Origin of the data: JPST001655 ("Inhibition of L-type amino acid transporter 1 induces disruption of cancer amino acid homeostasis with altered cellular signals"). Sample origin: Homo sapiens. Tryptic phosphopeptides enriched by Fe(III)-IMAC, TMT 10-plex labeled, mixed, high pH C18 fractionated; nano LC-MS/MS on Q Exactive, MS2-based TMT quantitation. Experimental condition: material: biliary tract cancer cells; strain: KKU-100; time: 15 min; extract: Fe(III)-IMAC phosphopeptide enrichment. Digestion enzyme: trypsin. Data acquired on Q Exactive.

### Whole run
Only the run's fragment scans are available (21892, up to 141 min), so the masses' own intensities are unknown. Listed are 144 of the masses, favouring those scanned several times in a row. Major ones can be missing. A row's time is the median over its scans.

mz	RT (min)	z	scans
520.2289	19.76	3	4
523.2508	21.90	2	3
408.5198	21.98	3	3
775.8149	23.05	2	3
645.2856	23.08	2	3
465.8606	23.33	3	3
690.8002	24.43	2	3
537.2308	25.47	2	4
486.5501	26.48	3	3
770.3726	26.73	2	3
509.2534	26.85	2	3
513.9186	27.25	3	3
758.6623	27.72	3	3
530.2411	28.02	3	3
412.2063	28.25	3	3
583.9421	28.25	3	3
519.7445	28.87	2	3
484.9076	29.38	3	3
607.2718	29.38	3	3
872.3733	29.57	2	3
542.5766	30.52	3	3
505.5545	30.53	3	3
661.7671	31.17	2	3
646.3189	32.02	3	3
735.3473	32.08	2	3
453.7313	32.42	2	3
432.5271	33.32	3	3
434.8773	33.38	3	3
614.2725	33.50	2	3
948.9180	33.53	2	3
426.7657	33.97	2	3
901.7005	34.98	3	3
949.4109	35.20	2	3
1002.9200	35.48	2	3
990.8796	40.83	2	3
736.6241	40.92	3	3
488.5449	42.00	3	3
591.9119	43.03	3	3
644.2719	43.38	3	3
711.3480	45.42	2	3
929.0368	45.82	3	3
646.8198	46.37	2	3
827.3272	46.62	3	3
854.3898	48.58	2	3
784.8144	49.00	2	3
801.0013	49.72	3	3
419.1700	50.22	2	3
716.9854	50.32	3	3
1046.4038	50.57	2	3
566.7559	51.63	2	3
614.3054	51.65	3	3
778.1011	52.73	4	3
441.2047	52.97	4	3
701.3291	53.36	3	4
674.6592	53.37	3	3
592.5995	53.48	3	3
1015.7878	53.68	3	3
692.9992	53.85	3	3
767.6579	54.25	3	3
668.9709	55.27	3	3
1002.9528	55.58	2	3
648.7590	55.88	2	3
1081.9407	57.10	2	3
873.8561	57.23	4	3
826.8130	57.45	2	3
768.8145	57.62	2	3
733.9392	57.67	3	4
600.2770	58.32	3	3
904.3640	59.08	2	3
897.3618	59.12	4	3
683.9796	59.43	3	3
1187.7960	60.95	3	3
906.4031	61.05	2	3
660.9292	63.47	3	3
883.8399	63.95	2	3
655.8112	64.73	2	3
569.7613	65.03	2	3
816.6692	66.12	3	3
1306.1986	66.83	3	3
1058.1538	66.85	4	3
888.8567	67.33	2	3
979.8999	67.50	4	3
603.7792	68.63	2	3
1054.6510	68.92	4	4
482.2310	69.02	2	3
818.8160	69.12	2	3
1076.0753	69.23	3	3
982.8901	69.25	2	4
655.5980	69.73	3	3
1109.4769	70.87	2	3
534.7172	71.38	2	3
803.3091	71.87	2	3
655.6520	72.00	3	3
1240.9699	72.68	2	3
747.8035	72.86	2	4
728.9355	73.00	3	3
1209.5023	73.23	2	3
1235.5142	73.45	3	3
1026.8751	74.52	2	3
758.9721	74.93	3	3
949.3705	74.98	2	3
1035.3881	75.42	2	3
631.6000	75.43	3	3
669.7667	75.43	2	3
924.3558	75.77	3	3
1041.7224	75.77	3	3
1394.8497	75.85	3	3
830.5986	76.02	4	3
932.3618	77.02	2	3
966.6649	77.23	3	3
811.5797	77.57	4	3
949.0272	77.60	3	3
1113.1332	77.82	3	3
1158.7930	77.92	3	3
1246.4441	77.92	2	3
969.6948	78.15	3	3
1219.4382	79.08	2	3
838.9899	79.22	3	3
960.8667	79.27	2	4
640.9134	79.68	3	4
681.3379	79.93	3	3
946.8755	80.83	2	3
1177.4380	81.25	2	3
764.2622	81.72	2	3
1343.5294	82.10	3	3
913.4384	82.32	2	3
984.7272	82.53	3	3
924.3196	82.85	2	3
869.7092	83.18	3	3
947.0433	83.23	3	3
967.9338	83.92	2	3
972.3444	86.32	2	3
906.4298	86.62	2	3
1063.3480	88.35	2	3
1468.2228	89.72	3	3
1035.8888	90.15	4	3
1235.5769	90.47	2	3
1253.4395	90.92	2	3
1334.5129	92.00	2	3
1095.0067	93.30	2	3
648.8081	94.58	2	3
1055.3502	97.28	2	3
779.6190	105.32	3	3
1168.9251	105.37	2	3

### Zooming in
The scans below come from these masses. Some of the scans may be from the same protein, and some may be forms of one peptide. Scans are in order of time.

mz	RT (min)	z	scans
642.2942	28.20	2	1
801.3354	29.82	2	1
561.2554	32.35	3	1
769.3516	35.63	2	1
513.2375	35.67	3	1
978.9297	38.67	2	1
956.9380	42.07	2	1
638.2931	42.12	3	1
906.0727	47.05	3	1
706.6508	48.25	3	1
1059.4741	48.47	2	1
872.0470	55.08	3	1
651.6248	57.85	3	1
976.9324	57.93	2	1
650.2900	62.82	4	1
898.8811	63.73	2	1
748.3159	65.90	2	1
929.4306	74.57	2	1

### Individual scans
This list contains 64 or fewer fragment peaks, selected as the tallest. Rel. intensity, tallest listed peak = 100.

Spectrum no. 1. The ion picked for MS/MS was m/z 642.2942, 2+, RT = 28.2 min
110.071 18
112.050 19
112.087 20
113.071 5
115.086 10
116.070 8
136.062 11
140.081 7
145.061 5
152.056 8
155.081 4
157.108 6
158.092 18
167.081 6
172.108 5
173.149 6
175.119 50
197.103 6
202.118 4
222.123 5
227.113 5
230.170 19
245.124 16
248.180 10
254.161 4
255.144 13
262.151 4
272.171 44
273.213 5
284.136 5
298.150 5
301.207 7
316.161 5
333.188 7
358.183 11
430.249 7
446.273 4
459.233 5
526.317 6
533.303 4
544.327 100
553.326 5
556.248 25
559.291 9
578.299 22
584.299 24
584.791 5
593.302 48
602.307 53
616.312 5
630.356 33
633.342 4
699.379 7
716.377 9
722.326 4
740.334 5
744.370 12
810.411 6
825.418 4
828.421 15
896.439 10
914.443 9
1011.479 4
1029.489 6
Labelled peaks: 112.087: imm. R-NH3 | 157.108: y(1)-H2O | 158.092: y(1)-NH3 | 175.119: y(1) | 230.170: intact tag | 254.161: y(2)-H2O | 255.144: y(2)-NH3 | 272.171: y(2) | 273.213: a(1) | 301.207: b(1) | 430.249: b(2) | 559.291: b(3) | 593.302: prec-H3PO4^2 | 616.312: b(4) | 716.377: a(5) | 744.370: b(5) | 914.443: b(7)-H3PO4
ID: (tmt)-AEEGQST(ph)PR - 95%

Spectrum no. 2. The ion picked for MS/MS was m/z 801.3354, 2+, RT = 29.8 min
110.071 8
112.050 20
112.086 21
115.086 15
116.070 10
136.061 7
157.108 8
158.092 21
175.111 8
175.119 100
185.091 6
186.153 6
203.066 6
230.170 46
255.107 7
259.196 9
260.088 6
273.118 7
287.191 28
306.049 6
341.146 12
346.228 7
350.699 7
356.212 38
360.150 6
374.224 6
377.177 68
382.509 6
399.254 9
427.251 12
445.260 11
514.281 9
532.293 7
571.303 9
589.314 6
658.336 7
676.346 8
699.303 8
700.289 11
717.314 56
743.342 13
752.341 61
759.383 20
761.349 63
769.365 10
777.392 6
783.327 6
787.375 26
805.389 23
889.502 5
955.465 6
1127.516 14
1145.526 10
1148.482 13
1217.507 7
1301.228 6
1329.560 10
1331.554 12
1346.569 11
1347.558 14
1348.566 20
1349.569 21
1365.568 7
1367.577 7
Labelled peaks: 112.086: imm. R-NH3 | 157.108: y(1)-H2O | 158.092: y(1)-NH3 | 175.119: y(1) | 203.066: internal-DS | 230.170: intact tag | 259.196: a(1) | 260.088: internal-GDS | 273.118: y(2)-NH3 | 287.191: b(1) | 341.146: internal-PAGD | 346.228: a(2) | 356.212: b(2)-H2O | 360.150: y(3)-NH3 | 374.224: b(2) | 377.177: y(3) | 427.251: b(3)-H2O | 445.260: b(3) | 514.281: b(4)-H2O | 532.293: b(4) | 571.303: b(5)-H2O | 589.314: b(5) | 658.336: b(6)-H3PO4 | 699.303: y(7)-H2O | 700.289: y(7)-NH3 | 717.314: y(7) | 752.341: prec-H3PO4^2 | 787.375: b(7)-H3PO4 | 955.465: b(9)-H3PO4 | 1127.516: b(11)-H3PO4 | 1217.507: y(13)-H3PO4
ID: (tmt)-GSASGS(ph)EPAGDSDR - 95%

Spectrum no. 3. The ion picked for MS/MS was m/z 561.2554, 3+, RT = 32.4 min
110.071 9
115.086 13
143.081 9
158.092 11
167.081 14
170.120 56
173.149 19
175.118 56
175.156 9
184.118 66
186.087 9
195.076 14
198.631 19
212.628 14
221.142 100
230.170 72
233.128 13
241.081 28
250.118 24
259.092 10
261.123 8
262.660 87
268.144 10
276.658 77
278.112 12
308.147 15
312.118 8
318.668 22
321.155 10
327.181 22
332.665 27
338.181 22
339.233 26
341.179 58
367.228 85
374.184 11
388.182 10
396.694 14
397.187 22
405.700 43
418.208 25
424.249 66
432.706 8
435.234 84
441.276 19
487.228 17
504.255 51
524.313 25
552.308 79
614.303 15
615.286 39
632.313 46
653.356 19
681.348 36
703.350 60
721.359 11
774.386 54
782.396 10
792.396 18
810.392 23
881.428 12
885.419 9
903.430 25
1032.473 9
Labelled peaks: 110.071: imm. H | 115.086: internal-AA-CO | 143.081: internal-AA | 158.092: y(1)-NH3 | 175.118: y(1) | 184.118: b(1)^2 | 186.087: internal-GQ | 212.628: b(2)^2 | 230.170: intact tag | 233.128: internal-PY-CO | 241.081: internal-EE-H2O | 259.092: internal-EE | 261.123: internal-PY | 268.144: b(3)-NH3^2 | 276.658: b(3)^2 | 321.155: y(2)-NH3 | 332.665: b(4)-NH3^2 | 338.181: y(2) | 339.233: a(1) | 341.179: b(4)^2 | 367.228: b(1) | 396.694: b(5)-H2O^2 | 397.187: b(5)-NH3^2 | 405.700: b(5)^2 | 418.208: y(3)-NH3 | 424.249: b(2) | 432.706: b(6)-NH3^2 | 435.234: y(3) | 504.255: y(4)-H3PO4 | 524.313: a(3) | 552.308: b(3) | 632.313: y(5)-H3PO4 | 653.356: a(4) | 681.348: b(4) | 703.350: y(6)-H3PO4 | 774.386: y(7)-H3PO4 | 782.396: a(5) | 810.392: b(5) | 881.428: b(6) | 903.430: y(8)-H3PO4 | 1032.473: y(9)-H3PO4
ID: (tmt)-HGQEEAAQS(ph)PYR - 99%

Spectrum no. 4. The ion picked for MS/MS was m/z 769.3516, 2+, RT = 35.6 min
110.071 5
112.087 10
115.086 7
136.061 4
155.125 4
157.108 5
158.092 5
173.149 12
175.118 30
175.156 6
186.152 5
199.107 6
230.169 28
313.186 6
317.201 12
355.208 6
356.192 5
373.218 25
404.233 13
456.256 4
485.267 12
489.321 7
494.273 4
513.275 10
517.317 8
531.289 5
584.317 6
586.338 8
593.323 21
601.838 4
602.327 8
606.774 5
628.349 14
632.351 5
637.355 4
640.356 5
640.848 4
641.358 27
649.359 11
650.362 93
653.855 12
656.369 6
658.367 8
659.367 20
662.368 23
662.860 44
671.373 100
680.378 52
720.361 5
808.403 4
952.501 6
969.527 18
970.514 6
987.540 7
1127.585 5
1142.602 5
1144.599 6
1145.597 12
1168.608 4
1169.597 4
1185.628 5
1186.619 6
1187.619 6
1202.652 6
Labelled peaks: 112.087: imm. R-NH3 | 157.108: y(1)-H2O | 158.092: y(1)-NH3 | 175.118: y(1) | 230.169: intact tag | 317.201: b(1) | 355.208: y(3)-H2O | 356.192: y(3)-NH3 | 373.218: y(3) | 404.233: b(2) | 456.256: y(4)-H3PO4 | 489.321: a(3) | 513.275: y(5)-H3PO4 | 517.317: b(3) | 586.338: b(4)-H3PO4 | 720.361: prec-H3PO4^2
ID: (tmt)-SSLS(ph)SRGT(ph)PTR - 40% or (tmt)-SSLSS(ph)RGT(ph)PTR - 25% or (tmt)-SSLS(ph)SRGTPT(ph)R - 15% or (tmt)-SSLSS(ph)RGTPT(ph)R - 10%

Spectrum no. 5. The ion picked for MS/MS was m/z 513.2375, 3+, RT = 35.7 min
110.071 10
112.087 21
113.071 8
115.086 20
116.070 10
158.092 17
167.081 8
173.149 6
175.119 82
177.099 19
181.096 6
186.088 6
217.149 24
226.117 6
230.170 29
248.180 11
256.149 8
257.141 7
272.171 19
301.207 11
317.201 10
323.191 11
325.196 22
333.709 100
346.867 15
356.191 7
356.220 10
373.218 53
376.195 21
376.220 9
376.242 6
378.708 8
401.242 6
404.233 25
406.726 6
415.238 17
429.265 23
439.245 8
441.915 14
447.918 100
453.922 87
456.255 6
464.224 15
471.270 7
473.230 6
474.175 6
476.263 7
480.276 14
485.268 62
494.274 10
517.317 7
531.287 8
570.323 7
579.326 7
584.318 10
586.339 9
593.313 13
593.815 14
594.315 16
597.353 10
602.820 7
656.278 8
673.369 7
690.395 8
Labelled peaks: 112.087: imm. R-NH3 | 158.092: y(1)-NH3 | 175.119: y(1) | 230.170: intact tag | 257.141: y(5)-H3PO4^2 | 317.201: b(1) | 356.191: y(3)-NH3 | 373.218: y(3) | 376.242: a(2) | 378.708: y(7)-H3PO4^2 | 404.233: b(2) | 415.238: b(6)-H3PO4^2 | 456.255: y(4)-H3PO4 | 464.224: b(6)^2 | 517.317: b(3) | 586.339: b(4)-H3PO4 | 673.369: b(5)-H3PO4
ID: (tmt)-SSLS(ph)SRGT(ph)PTR - 75% or (tmt)-SSLSS(ph)RGT(ph)PTR - 15% or (tmt)-SSLS(ph)S(ph)RGTPTR - 5%

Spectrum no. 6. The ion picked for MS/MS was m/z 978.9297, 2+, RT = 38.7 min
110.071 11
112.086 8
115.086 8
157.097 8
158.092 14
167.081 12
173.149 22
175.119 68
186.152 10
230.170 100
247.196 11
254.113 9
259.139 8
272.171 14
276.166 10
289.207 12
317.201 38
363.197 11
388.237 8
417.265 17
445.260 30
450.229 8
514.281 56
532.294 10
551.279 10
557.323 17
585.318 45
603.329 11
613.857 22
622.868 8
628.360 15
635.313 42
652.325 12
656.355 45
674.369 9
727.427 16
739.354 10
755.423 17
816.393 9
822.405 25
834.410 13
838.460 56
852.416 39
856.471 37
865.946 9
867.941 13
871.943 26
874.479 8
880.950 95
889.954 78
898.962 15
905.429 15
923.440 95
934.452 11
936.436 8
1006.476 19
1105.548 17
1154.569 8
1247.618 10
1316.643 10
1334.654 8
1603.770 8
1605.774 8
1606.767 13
Labelled peaks: 112.086: imm. R-NH3 | 158.092: y(1)-NH3 | 175.119: y(1) | 230.170: intact tag | 259.139: y(2)-NH3 | 276.166: y(2) | 289.207: a(1) | 317.201: b(1) | 363.197: y(3) | 417.265: a(2) | 445.260: b(2) | 450.229: y(4) | 514.281: b(3)-H3PO4 | 551.279: y(5) | 585.318: b(4)-H3PO4 | 652.325: y(6) | 656.355: b(5)-H3PO4 | 739.354: y(7) | 755.423: b(6)-H3PO4 | 905.429: y(9)-H2O | 923.440: y(9) | 936.436: b(7)-H3PO4 | 1006.476: y(10)-H3PO4 | 1105.548: y(11)-H3PO4 | 1247.618: y(13)-H3PO4
ID: (tmt)-SQS(ph)AAVT(ph)PSSTTSSTR - 85% or (tmt)-SQS(ph)AAVTPS(ph)STTSSTR - 10%

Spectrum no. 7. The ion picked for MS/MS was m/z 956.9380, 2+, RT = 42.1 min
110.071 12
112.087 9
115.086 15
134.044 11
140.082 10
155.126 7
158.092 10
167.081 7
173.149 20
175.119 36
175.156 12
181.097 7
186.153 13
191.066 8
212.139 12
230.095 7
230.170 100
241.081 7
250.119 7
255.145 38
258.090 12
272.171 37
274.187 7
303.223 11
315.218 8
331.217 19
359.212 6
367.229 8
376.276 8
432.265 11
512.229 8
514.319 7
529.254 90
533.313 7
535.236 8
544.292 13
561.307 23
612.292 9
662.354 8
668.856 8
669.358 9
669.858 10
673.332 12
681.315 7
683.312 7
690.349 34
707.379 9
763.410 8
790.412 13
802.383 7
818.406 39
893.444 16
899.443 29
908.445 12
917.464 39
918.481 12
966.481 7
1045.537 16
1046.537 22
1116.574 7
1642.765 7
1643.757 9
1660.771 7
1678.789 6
Labelled peaks: 112.087: imm. R-NH3 | 158.092: y(1)-NH3 | 175.119: y(1) | 230.095: internal-PC(cam)-CO | 230.170: intact tag | 255.145: y(2)-NH3 | 258.090: internal-PC(cam) | 272.171: y(2) | 303.223: a(1) | 331.217: b(1) | 432.265: b(2) | 512.229: y(4)-NH3 | 529.254: y(4) | 533.313: a(3) | 561.307: b(3) | 612.292: y(5)-H3PO4 | 662.354: a(4) | 690.349: b(4) | 790.412: a(5) | 818.406: b(5) | 1045.537: b(7) | 1116.574: b(8)
ID: (tmt)-TTEEQVQAST(ph)PC(cam)PR - 95% or (tmt)-TTEEQVQAS(ph)TPC(cam)PR - 5%

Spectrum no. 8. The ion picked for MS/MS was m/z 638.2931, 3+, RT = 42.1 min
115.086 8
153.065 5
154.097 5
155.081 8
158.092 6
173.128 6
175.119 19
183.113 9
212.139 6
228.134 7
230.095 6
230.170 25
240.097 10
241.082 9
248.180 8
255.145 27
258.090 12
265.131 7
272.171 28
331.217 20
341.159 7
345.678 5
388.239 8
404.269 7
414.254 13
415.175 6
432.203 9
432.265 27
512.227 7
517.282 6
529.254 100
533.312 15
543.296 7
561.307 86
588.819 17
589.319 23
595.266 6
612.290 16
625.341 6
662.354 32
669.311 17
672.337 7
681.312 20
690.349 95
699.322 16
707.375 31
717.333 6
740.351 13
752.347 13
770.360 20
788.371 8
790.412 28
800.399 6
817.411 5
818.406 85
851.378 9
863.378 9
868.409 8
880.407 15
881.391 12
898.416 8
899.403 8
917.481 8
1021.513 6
The same neutral mass as scan 7, in a different charge state and at about the same time. Shared peaks include that scan's b(1), b(2), b(3), b(4), b(5), y(1), y(2) and y(4).
Labelled peaks: 158.092: y(1)-NH3 | 175.119: y(1) | 228.134: internal-QV | 230.095: internal-PC(cam)-CO | 230.170: intact tag | 255.145: y(2)-NH3 | 258.090: internal-PC(cam) | 265.131: y(4)^2 | 272.171: y(2) | 331.217: b(1) | 404.269: a(2) | 414.254: b(2)-H2O | 415.175: y(3)-NH3 | 432.203: y(3) | 432.265: b(2) | 512.227: y(4)-NH3 | 529.254: y(4) | 533.312: a(3) | 543.296: b(3)-H2O | 561.307: b(3) | 612.290: y(5)-H3PO4 | 662.354: a(4) | 672.337: b(4)-H2O | 690.349: b(4) | 699.322: y(6)-H3PO4 | 770.360: y(7)-H3PO4 | 790.412: a(5) | 800.399: b(5)-H2O | 818.406: b(5) | 898.416: y(8)-H3PO4 | 917.481: b(6)
ID: (tmt)-TTEEQVQAST(ph)PC(cam)PR - 95%

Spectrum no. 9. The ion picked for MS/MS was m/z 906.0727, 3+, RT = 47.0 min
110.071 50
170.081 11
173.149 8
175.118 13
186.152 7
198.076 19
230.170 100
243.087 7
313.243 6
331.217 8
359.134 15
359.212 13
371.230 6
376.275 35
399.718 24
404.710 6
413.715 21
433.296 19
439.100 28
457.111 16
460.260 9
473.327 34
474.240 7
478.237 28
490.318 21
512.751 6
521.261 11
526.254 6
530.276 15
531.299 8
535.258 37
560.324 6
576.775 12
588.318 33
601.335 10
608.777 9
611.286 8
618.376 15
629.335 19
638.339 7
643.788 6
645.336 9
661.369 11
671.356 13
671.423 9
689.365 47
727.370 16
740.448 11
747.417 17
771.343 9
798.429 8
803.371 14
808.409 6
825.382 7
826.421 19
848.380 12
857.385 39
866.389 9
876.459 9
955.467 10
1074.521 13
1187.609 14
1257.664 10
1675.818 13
Labelled peaks: 110.071: imm. H | 230.170: intact tag | 331.217: a(1) | 359.212: b(1) | 376.275: y(1) | 404.710: b(5)-H2O^2 | 413.715: b(5)^2 | 460.260: b(2) | 478.237: b(6)^2 | 490.318: y(2) | 526.254: b(7)-H2O^2 | 535.258: b(7)^2 | 560.324: a(3) | 588.318: b(3) | 608.777: b(8)^2 | 618.376: y(3) | 661.369: a(4) | 671.356: b(4)-H2O | 689.365: b(4) | 747.417: y(4) | 798.429: a(5) | 808.409: b(5)-H2O | 826.421: b(5) | 876.459: y(5) | 955.467: b(6) | 1074.521: y(7)-H3PO4 | 1187.609: y(8)-H3PO4
ID: (tmt)-ETQTHENM(ox)SQLS(ph)EEEQNK(tmt) - 90%

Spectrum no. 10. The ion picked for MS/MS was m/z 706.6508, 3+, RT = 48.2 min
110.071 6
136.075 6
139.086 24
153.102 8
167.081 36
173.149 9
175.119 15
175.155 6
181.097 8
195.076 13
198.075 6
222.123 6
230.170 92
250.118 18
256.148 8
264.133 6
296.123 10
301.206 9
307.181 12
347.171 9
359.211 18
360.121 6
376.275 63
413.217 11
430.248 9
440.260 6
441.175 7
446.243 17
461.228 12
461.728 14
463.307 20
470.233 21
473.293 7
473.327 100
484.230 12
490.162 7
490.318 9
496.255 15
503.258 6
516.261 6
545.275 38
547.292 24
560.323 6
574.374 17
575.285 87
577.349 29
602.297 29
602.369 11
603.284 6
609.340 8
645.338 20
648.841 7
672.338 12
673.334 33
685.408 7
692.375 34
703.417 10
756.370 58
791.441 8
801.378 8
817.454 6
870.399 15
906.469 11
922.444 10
Labelled peaks: 230.170: intact tag | 359.211: b(1) | 360.121: internal-PM(ox)D | 376.275: y(1) | 446.243: b(2) | 463.307: y(2) | 547.292: a(3) | 560.323: y(3)-NH3 | 575.285: b(3) | 577.349: y(3) | 672.338: b(4) | 692.375: y(4) | 791.441: y(5) | 801.378: b(5) | 870.399: b(6)-H3PO4 | 906.469: y(6)
ID: (tmt)-ESEPES(ph)PM(ox)DVDNSK(tmt) - 99%

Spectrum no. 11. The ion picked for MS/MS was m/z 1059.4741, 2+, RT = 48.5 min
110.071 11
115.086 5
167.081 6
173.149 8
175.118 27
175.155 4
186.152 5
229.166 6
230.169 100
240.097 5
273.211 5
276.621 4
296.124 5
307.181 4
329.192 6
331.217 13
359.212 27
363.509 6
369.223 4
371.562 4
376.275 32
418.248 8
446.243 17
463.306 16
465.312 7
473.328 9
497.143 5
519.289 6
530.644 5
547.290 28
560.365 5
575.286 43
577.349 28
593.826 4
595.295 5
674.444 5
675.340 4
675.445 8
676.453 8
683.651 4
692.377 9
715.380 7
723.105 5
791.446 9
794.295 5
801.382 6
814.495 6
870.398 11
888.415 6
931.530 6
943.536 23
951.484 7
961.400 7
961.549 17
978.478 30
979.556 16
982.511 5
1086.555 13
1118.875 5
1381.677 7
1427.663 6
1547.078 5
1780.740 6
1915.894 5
The same neutral mass as scan 10, in a different charge state and at about the same time. Shared peaks include that scan's b(2), b(3), b(5), y(1), y(2), y(3), y(4) and y(5).
Labelled peaks: 230.169: intact tag | 331.217: a(1) | 359.212: b(1) | 376.275: y(1) | 418.248: a(2) | 446.243: b(2) | 463.306: y(2) | 547.290: a(3) | 575.286: b(3) | 577.349: y(3) | 692.377: y(4) | 791.446: y(5) | 801.382: b(5) | 870.398: b(6)-H3PO4 | 1086.555: y(8)-CH4SO
ID: (tmt)-ESEPES(ph)PM(ox)DVDNSK(tmt) - 99%

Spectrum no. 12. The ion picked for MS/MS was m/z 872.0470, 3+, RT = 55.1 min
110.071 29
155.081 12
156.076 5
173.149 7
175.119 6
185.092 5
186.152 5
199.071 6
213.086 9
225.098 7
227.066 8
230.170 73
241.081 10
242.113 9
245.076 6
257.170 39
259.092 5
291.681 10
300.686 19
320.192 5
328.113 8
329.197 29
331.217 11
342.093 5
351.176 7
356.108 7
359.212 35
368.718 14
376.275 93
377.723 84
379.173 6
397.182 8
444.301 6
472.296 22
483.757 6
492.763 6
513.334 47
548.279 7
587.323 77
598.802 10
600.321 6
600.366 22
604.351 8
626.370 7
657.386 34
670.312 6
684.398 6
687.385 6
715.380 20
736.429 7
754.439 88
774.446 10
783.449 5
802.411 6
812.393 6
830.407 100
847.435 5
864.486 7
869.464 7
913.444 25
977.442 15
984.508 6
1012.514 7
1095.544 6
Labelled peaks: 110.071: imm. H | 155.081: internal-PG | 185.092: internal-DP-CO | 213.086: internal-DP | 225.098: internal-SH | 227.066: internal-ED-H2O | 230.170: intact tag | 242.113: internal-PGS | 245.076: internal-ED | 257.170: y(2)^2 | 291.681: y(3)-H2O^2 | 300.686: y(3)^2 | 320.192: y(4)-H2O^2 | 328.113: internal-DDP | 329.197: y(4)^2 | 331.217: a(1) | 359.212: b(1) | 368.718: y(5)-H2O^2 | 376.275: y(1) | 377.723: y(5)^2 | 379.173: internal-PGSH | 444.301: a(2) | 472.296: b(2) | 513.334: y(2) | 587.323: b(3) | 600.366: y(3) | 657.386: y(4) | 687.385: a(4) | 715.380: b(4) | 736.429: y(5)-H2O | 754.439: y(5) | 802.411: a(5) | 812.393: b(5)-H2O | 830.407: b(5) | 869.464: y(6) | 913.444: b(6)-CH4SO | 977.442: b(6) | 1012.514: b(7)-CH4SO
ID: (tmt)-ELDQDM(ox)VT(ph)EDEDDPGSHK(tmt) - 99%

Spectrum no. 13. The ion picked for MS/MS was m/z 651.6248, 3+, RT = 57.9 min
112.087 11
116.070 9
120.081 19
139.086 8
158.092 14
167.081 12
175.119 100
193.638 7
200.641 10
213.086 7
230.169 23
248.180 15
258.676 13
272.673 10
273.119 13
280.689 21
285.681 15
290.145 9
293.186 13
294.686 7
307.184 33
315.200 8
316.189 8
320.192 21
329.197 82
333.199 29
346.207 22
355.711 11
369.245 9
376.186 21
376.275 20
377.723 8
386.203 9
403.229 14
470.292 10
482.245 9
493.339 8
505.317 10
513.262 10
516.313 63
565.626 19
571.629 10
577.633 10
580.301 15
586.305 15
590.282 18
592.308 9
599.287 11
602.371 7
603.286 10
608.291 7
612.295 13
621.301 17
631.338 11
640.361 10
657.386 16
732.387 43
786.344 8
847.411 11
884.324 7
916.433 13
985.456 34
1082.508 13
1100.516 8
Labelled peaks: 112.087: imm. R-NH3 | 158.092: y(1)-NH3 | 175.119: y(1) | 193.638: b(1)^2 | 230.169: intact tag | 273.119: y(2)-NH3 | 285.681: b(3)-H2O^2 | 290.145: y(2) | 294.686: b(3)^2 | 329.197: b(4)-H3PO4^2 | 377.723: b(5)-H3PO4^2 | 386.203: y(3)-NH3 | 403.229: y(3) | 470.292: b(2)-NH3 | 516.313: y(4) | 631.338: y(5) | 657.386: b(4)-H3PO4 | 732.387: y(6) | 847.411: y(7) | 916.433: y(8)-H3PO4 | 1100.516: y(10)-H3PO4
ID: (tmt)-RTTS(ph)PSS(ph)DTDLLDR - 70% or (tmt)-RTT(ph)SPSS(ph)DTDLLDR - 15% or (tmt)-RTTS(ph)PS(ph)SDTDLLDR - 10%

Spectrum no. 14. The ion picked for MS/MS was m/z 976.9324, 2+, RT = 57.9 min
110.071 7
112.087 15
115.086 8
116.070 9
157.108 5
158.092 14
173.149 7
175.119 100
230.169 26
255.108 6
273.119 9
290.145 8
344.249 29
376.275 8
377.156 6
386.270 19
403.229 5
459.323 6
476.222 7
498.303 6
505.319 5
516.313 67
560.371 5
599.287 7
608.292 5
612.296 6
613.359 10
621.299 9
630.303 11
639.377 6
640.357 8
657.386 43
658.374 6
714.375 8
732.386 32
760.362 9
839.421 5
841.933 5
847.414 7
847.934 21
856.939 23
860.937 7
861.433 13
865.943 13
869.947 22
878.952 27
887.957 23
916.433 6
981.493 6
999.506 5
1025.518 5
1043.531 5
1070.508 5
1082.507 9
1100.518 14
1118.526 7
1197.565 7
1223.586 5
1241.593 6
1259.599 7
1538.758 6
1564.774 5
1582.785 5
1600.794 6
Labelled peaks: 112.087: imm. R-NH3 | 157.108: y(1)-H2O | 158.092: y(1)-NH3 | 175.119: y(1) | 230.169: intact tag | 273.119: y(2)-NH3 | 290.145: y(2) | 386.270: b(1) | 403.229: y(3) | 459.323: a(2) | 498.303: y(4)-H2O | 516.313: y(4) | 560.371: a(3) | 657.386: b(4)-H3PO4 | 714.375: y(6)-H2O | 732.386: y(6) | 847.414: y(7) | 916.433: y(8)-H3PO4 | 1100.518: y(10)-H3PO4
ID: (tmt)-RTTS(ph)PSS(ph)DTDLLDR - 65% or (tmt)-RTTS(ph)PSSDT(ph)DLLDR - 15% or (tmt)-RTTS(ph)PS(ph)SDTDLLDR - 5% or other - 15%

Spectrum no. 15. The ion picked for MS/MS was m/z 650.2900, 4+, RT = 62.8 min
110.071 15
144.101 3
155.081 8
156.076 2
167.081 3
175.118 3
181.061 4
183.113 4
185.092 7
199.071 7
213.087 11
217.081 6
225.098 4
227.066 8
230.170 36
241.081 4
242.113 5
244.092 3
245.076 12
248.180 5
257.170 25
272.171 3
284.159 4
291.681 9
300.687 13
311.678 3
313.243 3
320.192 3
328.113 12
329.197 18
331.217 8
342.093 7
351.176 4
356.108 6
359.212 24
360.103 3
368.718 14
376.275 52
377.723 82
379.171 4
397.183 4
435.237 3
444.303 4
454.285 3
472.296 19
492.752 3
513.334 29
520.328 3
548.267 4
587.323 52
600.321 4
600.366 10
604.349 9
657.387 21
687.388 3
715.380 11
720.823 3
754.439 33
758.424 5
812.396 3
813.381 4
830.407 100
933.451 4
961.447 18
Against scan 12, this peptide measures about 15.99 Da lighter. Recurring here: scan 12's y(2), y(2)^2, y(3), y(3)^2, y(4), y(4)^2, y(5) and y(5)^2. Moved by the same mass: scan 12's b(6) to 961.447.
Labelled peaks: 110.071: imm. H | 155.081: internal-PG | 185.092: internal-DP-CO | 213.087: internal-DP | 217.081: internal-ED-CO | 225.098: internal-SH | 227.066: internal-ED-H2O | 230.170: intact tag | 242.113: internal-PGS | 244.092: internal-DQ | 245.076: internal-ED | 257.170: y(2)^2 | 291.681: y(3)-H2O^2 | 300.687: y(3)^2 | 320.192: y(4)-H2O^2 | 328.113: internal-DDP | 329.197: y(4)^2 | 331.217: a(1) | 342.093: internal-DED-H2O | 359.212: b(1) | 360.103: internal-DED | 368.718: y(5)-H2O^2 | 376.275: y(1) | 377.723: y(5)^2 | 379.171: internal-PGSH | 435.237: y(6)^2 | 444.303: a(2) | 454.285: b(2)-H2O | 472.296: b(2) | 492.752: y(7)^2 | 513.334: y(2) | 548.267: y(8)-H2O^2 | 587.323: b(3) | 600.366: y(3) | 657.387: y(4) | 687.388: a(4) | 715.380: b(4) | 720.823: y(11)-H3PO4^2 | 754.439: y(5) | 812.396: b(5)-H2O | 813.381: b(5)-NH3 | 830.407: b(5) | 933.451: a(6) | 961.447: b(6)
ID: (tmt)-ELDQDMVT(ph)EDEDDPGSHK(tmt) - 99%

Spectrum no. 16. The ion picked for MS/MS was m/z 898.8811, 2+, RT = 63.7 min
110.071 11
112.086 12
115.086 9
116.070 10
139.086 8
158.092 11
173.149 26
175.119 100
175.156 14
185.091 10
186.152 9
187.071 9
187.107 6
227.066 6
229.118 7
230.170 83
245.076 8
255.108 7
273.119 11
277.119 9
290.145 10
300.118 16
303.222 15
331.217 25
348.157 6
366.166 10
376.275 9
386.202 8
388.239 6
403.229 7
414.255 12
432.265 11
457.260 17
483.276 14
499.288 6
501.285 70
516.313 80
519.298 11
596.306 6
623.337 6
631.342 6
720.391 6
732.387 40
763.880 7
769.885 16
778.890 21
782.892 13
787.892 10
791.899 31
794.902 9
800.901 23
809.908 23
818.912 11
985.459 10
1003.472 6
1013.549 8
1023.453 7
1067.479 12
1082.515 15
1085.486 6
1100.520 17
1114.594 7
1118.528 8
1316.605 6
Labelled peaks: 112.086: imm. R-NH3 | 158.092: y(1)-NH3 | 175.119: y(1) | 229.118: internal-DL | 230.170: intact tag | 273.119: y(2)-NH3 | 290.145: y(2) | 303.222: a(1) | 331.217: b(1) | 386.202: y(3)-NH3 | 403.229: y(3) | 414.255: b(2)-H2O | 432.265: b(2) | 499.288: y(4)-NH3 | 501.285: b(3)-H3PO4 | 516.313: y(4) | 631.342: y(5) | 732.387: y(6) | 1003.472: y(9)-H3PO4 | 1100.520: y(10)-H3PO4
ID: (tmt)-TTS(ph)PS(ph)SDTDLLDR - 60% or (tmt)-TTS(ph)PSS(ph)DTDLLDR - 35%

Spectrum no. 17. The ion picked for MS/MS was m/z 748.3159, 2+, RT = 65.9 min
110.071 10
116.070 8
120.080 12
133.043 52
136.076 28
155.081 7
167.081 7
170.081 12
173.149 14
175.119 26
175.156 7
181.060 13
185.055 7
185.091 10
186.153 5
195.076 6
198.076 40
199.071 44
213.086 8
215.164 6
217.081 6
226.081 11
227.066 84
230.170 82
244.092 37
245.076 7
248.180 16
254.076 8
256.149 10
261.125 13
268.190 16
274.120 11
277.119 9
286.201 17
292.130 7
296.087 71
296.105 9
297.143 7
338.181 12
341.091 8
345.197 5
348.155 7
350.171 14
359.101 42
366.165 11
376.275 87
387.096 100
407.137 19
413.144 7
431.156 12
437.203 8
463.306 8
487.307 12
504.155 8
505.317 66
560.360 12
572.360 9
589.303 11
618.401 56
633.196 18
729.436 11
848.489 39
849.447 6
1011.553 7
Labelled peaks: 133.043: imm. C(cam) | 136.076: imm. Y | 227.066: b(2)-H3PO4 | 230.170: intact tag | 376.275: y(1) | 387.096: b(3)-H3PO4 | 487.307: y(2)-H2O | 505.317: y(2) | 618.401: y(3) | 729.436: y(4)-H2O | 848.489: y(5) | 1011.553: y(6)
ID: (ac)-S(ph)DC(cam)YTELEK(tmt) - 98%

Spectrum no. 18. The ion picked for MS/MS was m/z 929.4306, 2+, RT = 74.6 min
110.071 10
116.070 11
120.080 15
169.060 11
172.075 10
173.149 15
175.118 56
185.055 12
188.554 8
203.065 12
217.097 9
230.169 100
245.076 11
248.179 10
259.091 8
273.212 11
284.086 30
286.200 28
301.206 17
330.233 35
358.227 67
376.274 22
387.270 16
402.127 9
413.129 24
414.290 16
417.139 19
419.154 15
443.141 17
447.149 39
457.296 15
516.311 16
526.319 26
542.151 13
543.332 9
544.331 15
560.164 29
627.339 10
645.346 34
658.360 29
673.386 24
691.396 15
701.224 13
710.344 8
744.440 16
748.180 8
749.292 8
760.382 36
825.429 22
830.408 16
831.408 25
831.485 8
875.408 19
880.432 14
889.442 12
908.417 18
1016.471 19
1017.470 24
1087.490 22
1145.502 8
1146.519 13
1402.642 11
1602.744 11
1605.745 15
Labelled peaks: 120.080: imm. F | 175.118: y(1) | 230.169: intact tag | 330.233: a(1) | 358.227: b(1) | 387.270: y(3) | 443.141: internal-PDDD | 457.296: b(2) | 516.311: y(4) | 526.319: b(3)-H3PO4 | 627.339: y(5)-H2O | 673.386: b(4)-H3PO4 | 701.224: internal-PDDDEE | 760.382: y(6) | 875.408: y(7) | 880.432: prec-H3PO4^2 | 1087.490: y(9) | 1402.642: y(12)-H3PO4
ID: (tmt)-QVS(ph)FPDDDEEIVR - 99%

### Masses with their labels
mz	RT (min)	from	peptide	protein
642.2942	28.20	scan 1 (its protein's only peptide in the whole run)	(tmt)-AEEGQST(ph)PR	SHROOM2 (rests on one peptide)
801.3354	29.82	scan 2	(tmt)-GSASGS(ph)EPAGDSDR	HLCS
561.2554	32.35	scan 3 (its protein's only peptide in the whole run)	(tmt)-HGQEEAAQS(ph)PYR	FBXO6 (rests on one peptide)
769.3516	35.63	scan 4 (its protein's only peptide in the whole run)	(tmt)-SSLS(ph)SRGT(ph)PTR (site uncertain)	NUP133 (rests on one peptide)
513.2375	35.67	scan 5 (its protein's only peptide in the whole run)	(tmt)-SSLS(ph)SRGT(ph)PTR (site uncertain)	NUP133 (rests on one peptide)
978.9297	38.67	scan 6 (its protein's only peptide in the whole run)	(tmt)-SQS(ph)AAVT(ph)PSSTTSSTR (site uncertain)	ADRM1 (rests on one peptide)
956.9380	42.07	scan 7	(tmt)-TTEEQVQAST(ph)PC(cam)PR (site uncertain)	BOP1
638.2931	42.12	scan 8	(tmt)-TTEEQVQAST(ph)PC(cam)PR	BOP1
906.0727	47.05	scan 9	(tmt)-ETQTHENM(ox)SQLS(ph)EEEQNK(tmt)	SLC4A1AP
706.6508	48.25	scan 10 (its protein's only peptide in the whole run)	(tmt)-ESEPES(ph)PM(ox)DVDNSK(tmt)	PARG (rests on one peptide)
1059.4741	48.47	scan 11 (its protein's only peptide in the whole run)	(tmt)-ESEPES(ph)PM(ox)DVDNSK(tmt)	PARG (rests on one peptide)
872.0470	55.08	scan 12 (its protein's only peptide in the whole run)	(tmt)-ELDQDM(ox)VT(ph)EDEDDPGSHK(tmt)	BAZ1A (rests on one peptide)
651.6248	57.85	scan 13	(tmt)-RTTS(ph)PSS(ph)DTDLLDR (site uncertain)	PHF12
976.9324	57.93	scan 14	(tmt)-RTTS(ph)PSS(ph)DTDLLDR (site uncertain)	PHF12
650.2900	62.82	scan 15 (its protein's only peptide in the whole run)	(tmt)-ELDQDMVT(ph)EDEDDPGSHK(tmt)	BAZ1A (rests on one peptide)
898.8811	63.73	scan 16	(tmt)-TTS(ph)PS(ph)SDTDLLDR (site uncertain)	PHF12
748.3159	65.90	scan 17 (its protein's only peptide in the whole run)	(ac)-S(ph)DC(cam)YTELEK(tmt)	S100A16 (rests on one peptide)
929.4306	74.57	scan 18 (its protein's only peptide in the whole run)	(tmt)-QVS(ph)FPDDDEEIVR	SPRED2 (rests on one peptide)

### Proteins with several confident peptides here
- Scans 13, 14 and 16: 2 peptides of PHD finger protein 12 (PHF12, Q96QT6). These scans cover residues 128-141 of its 1004 residues.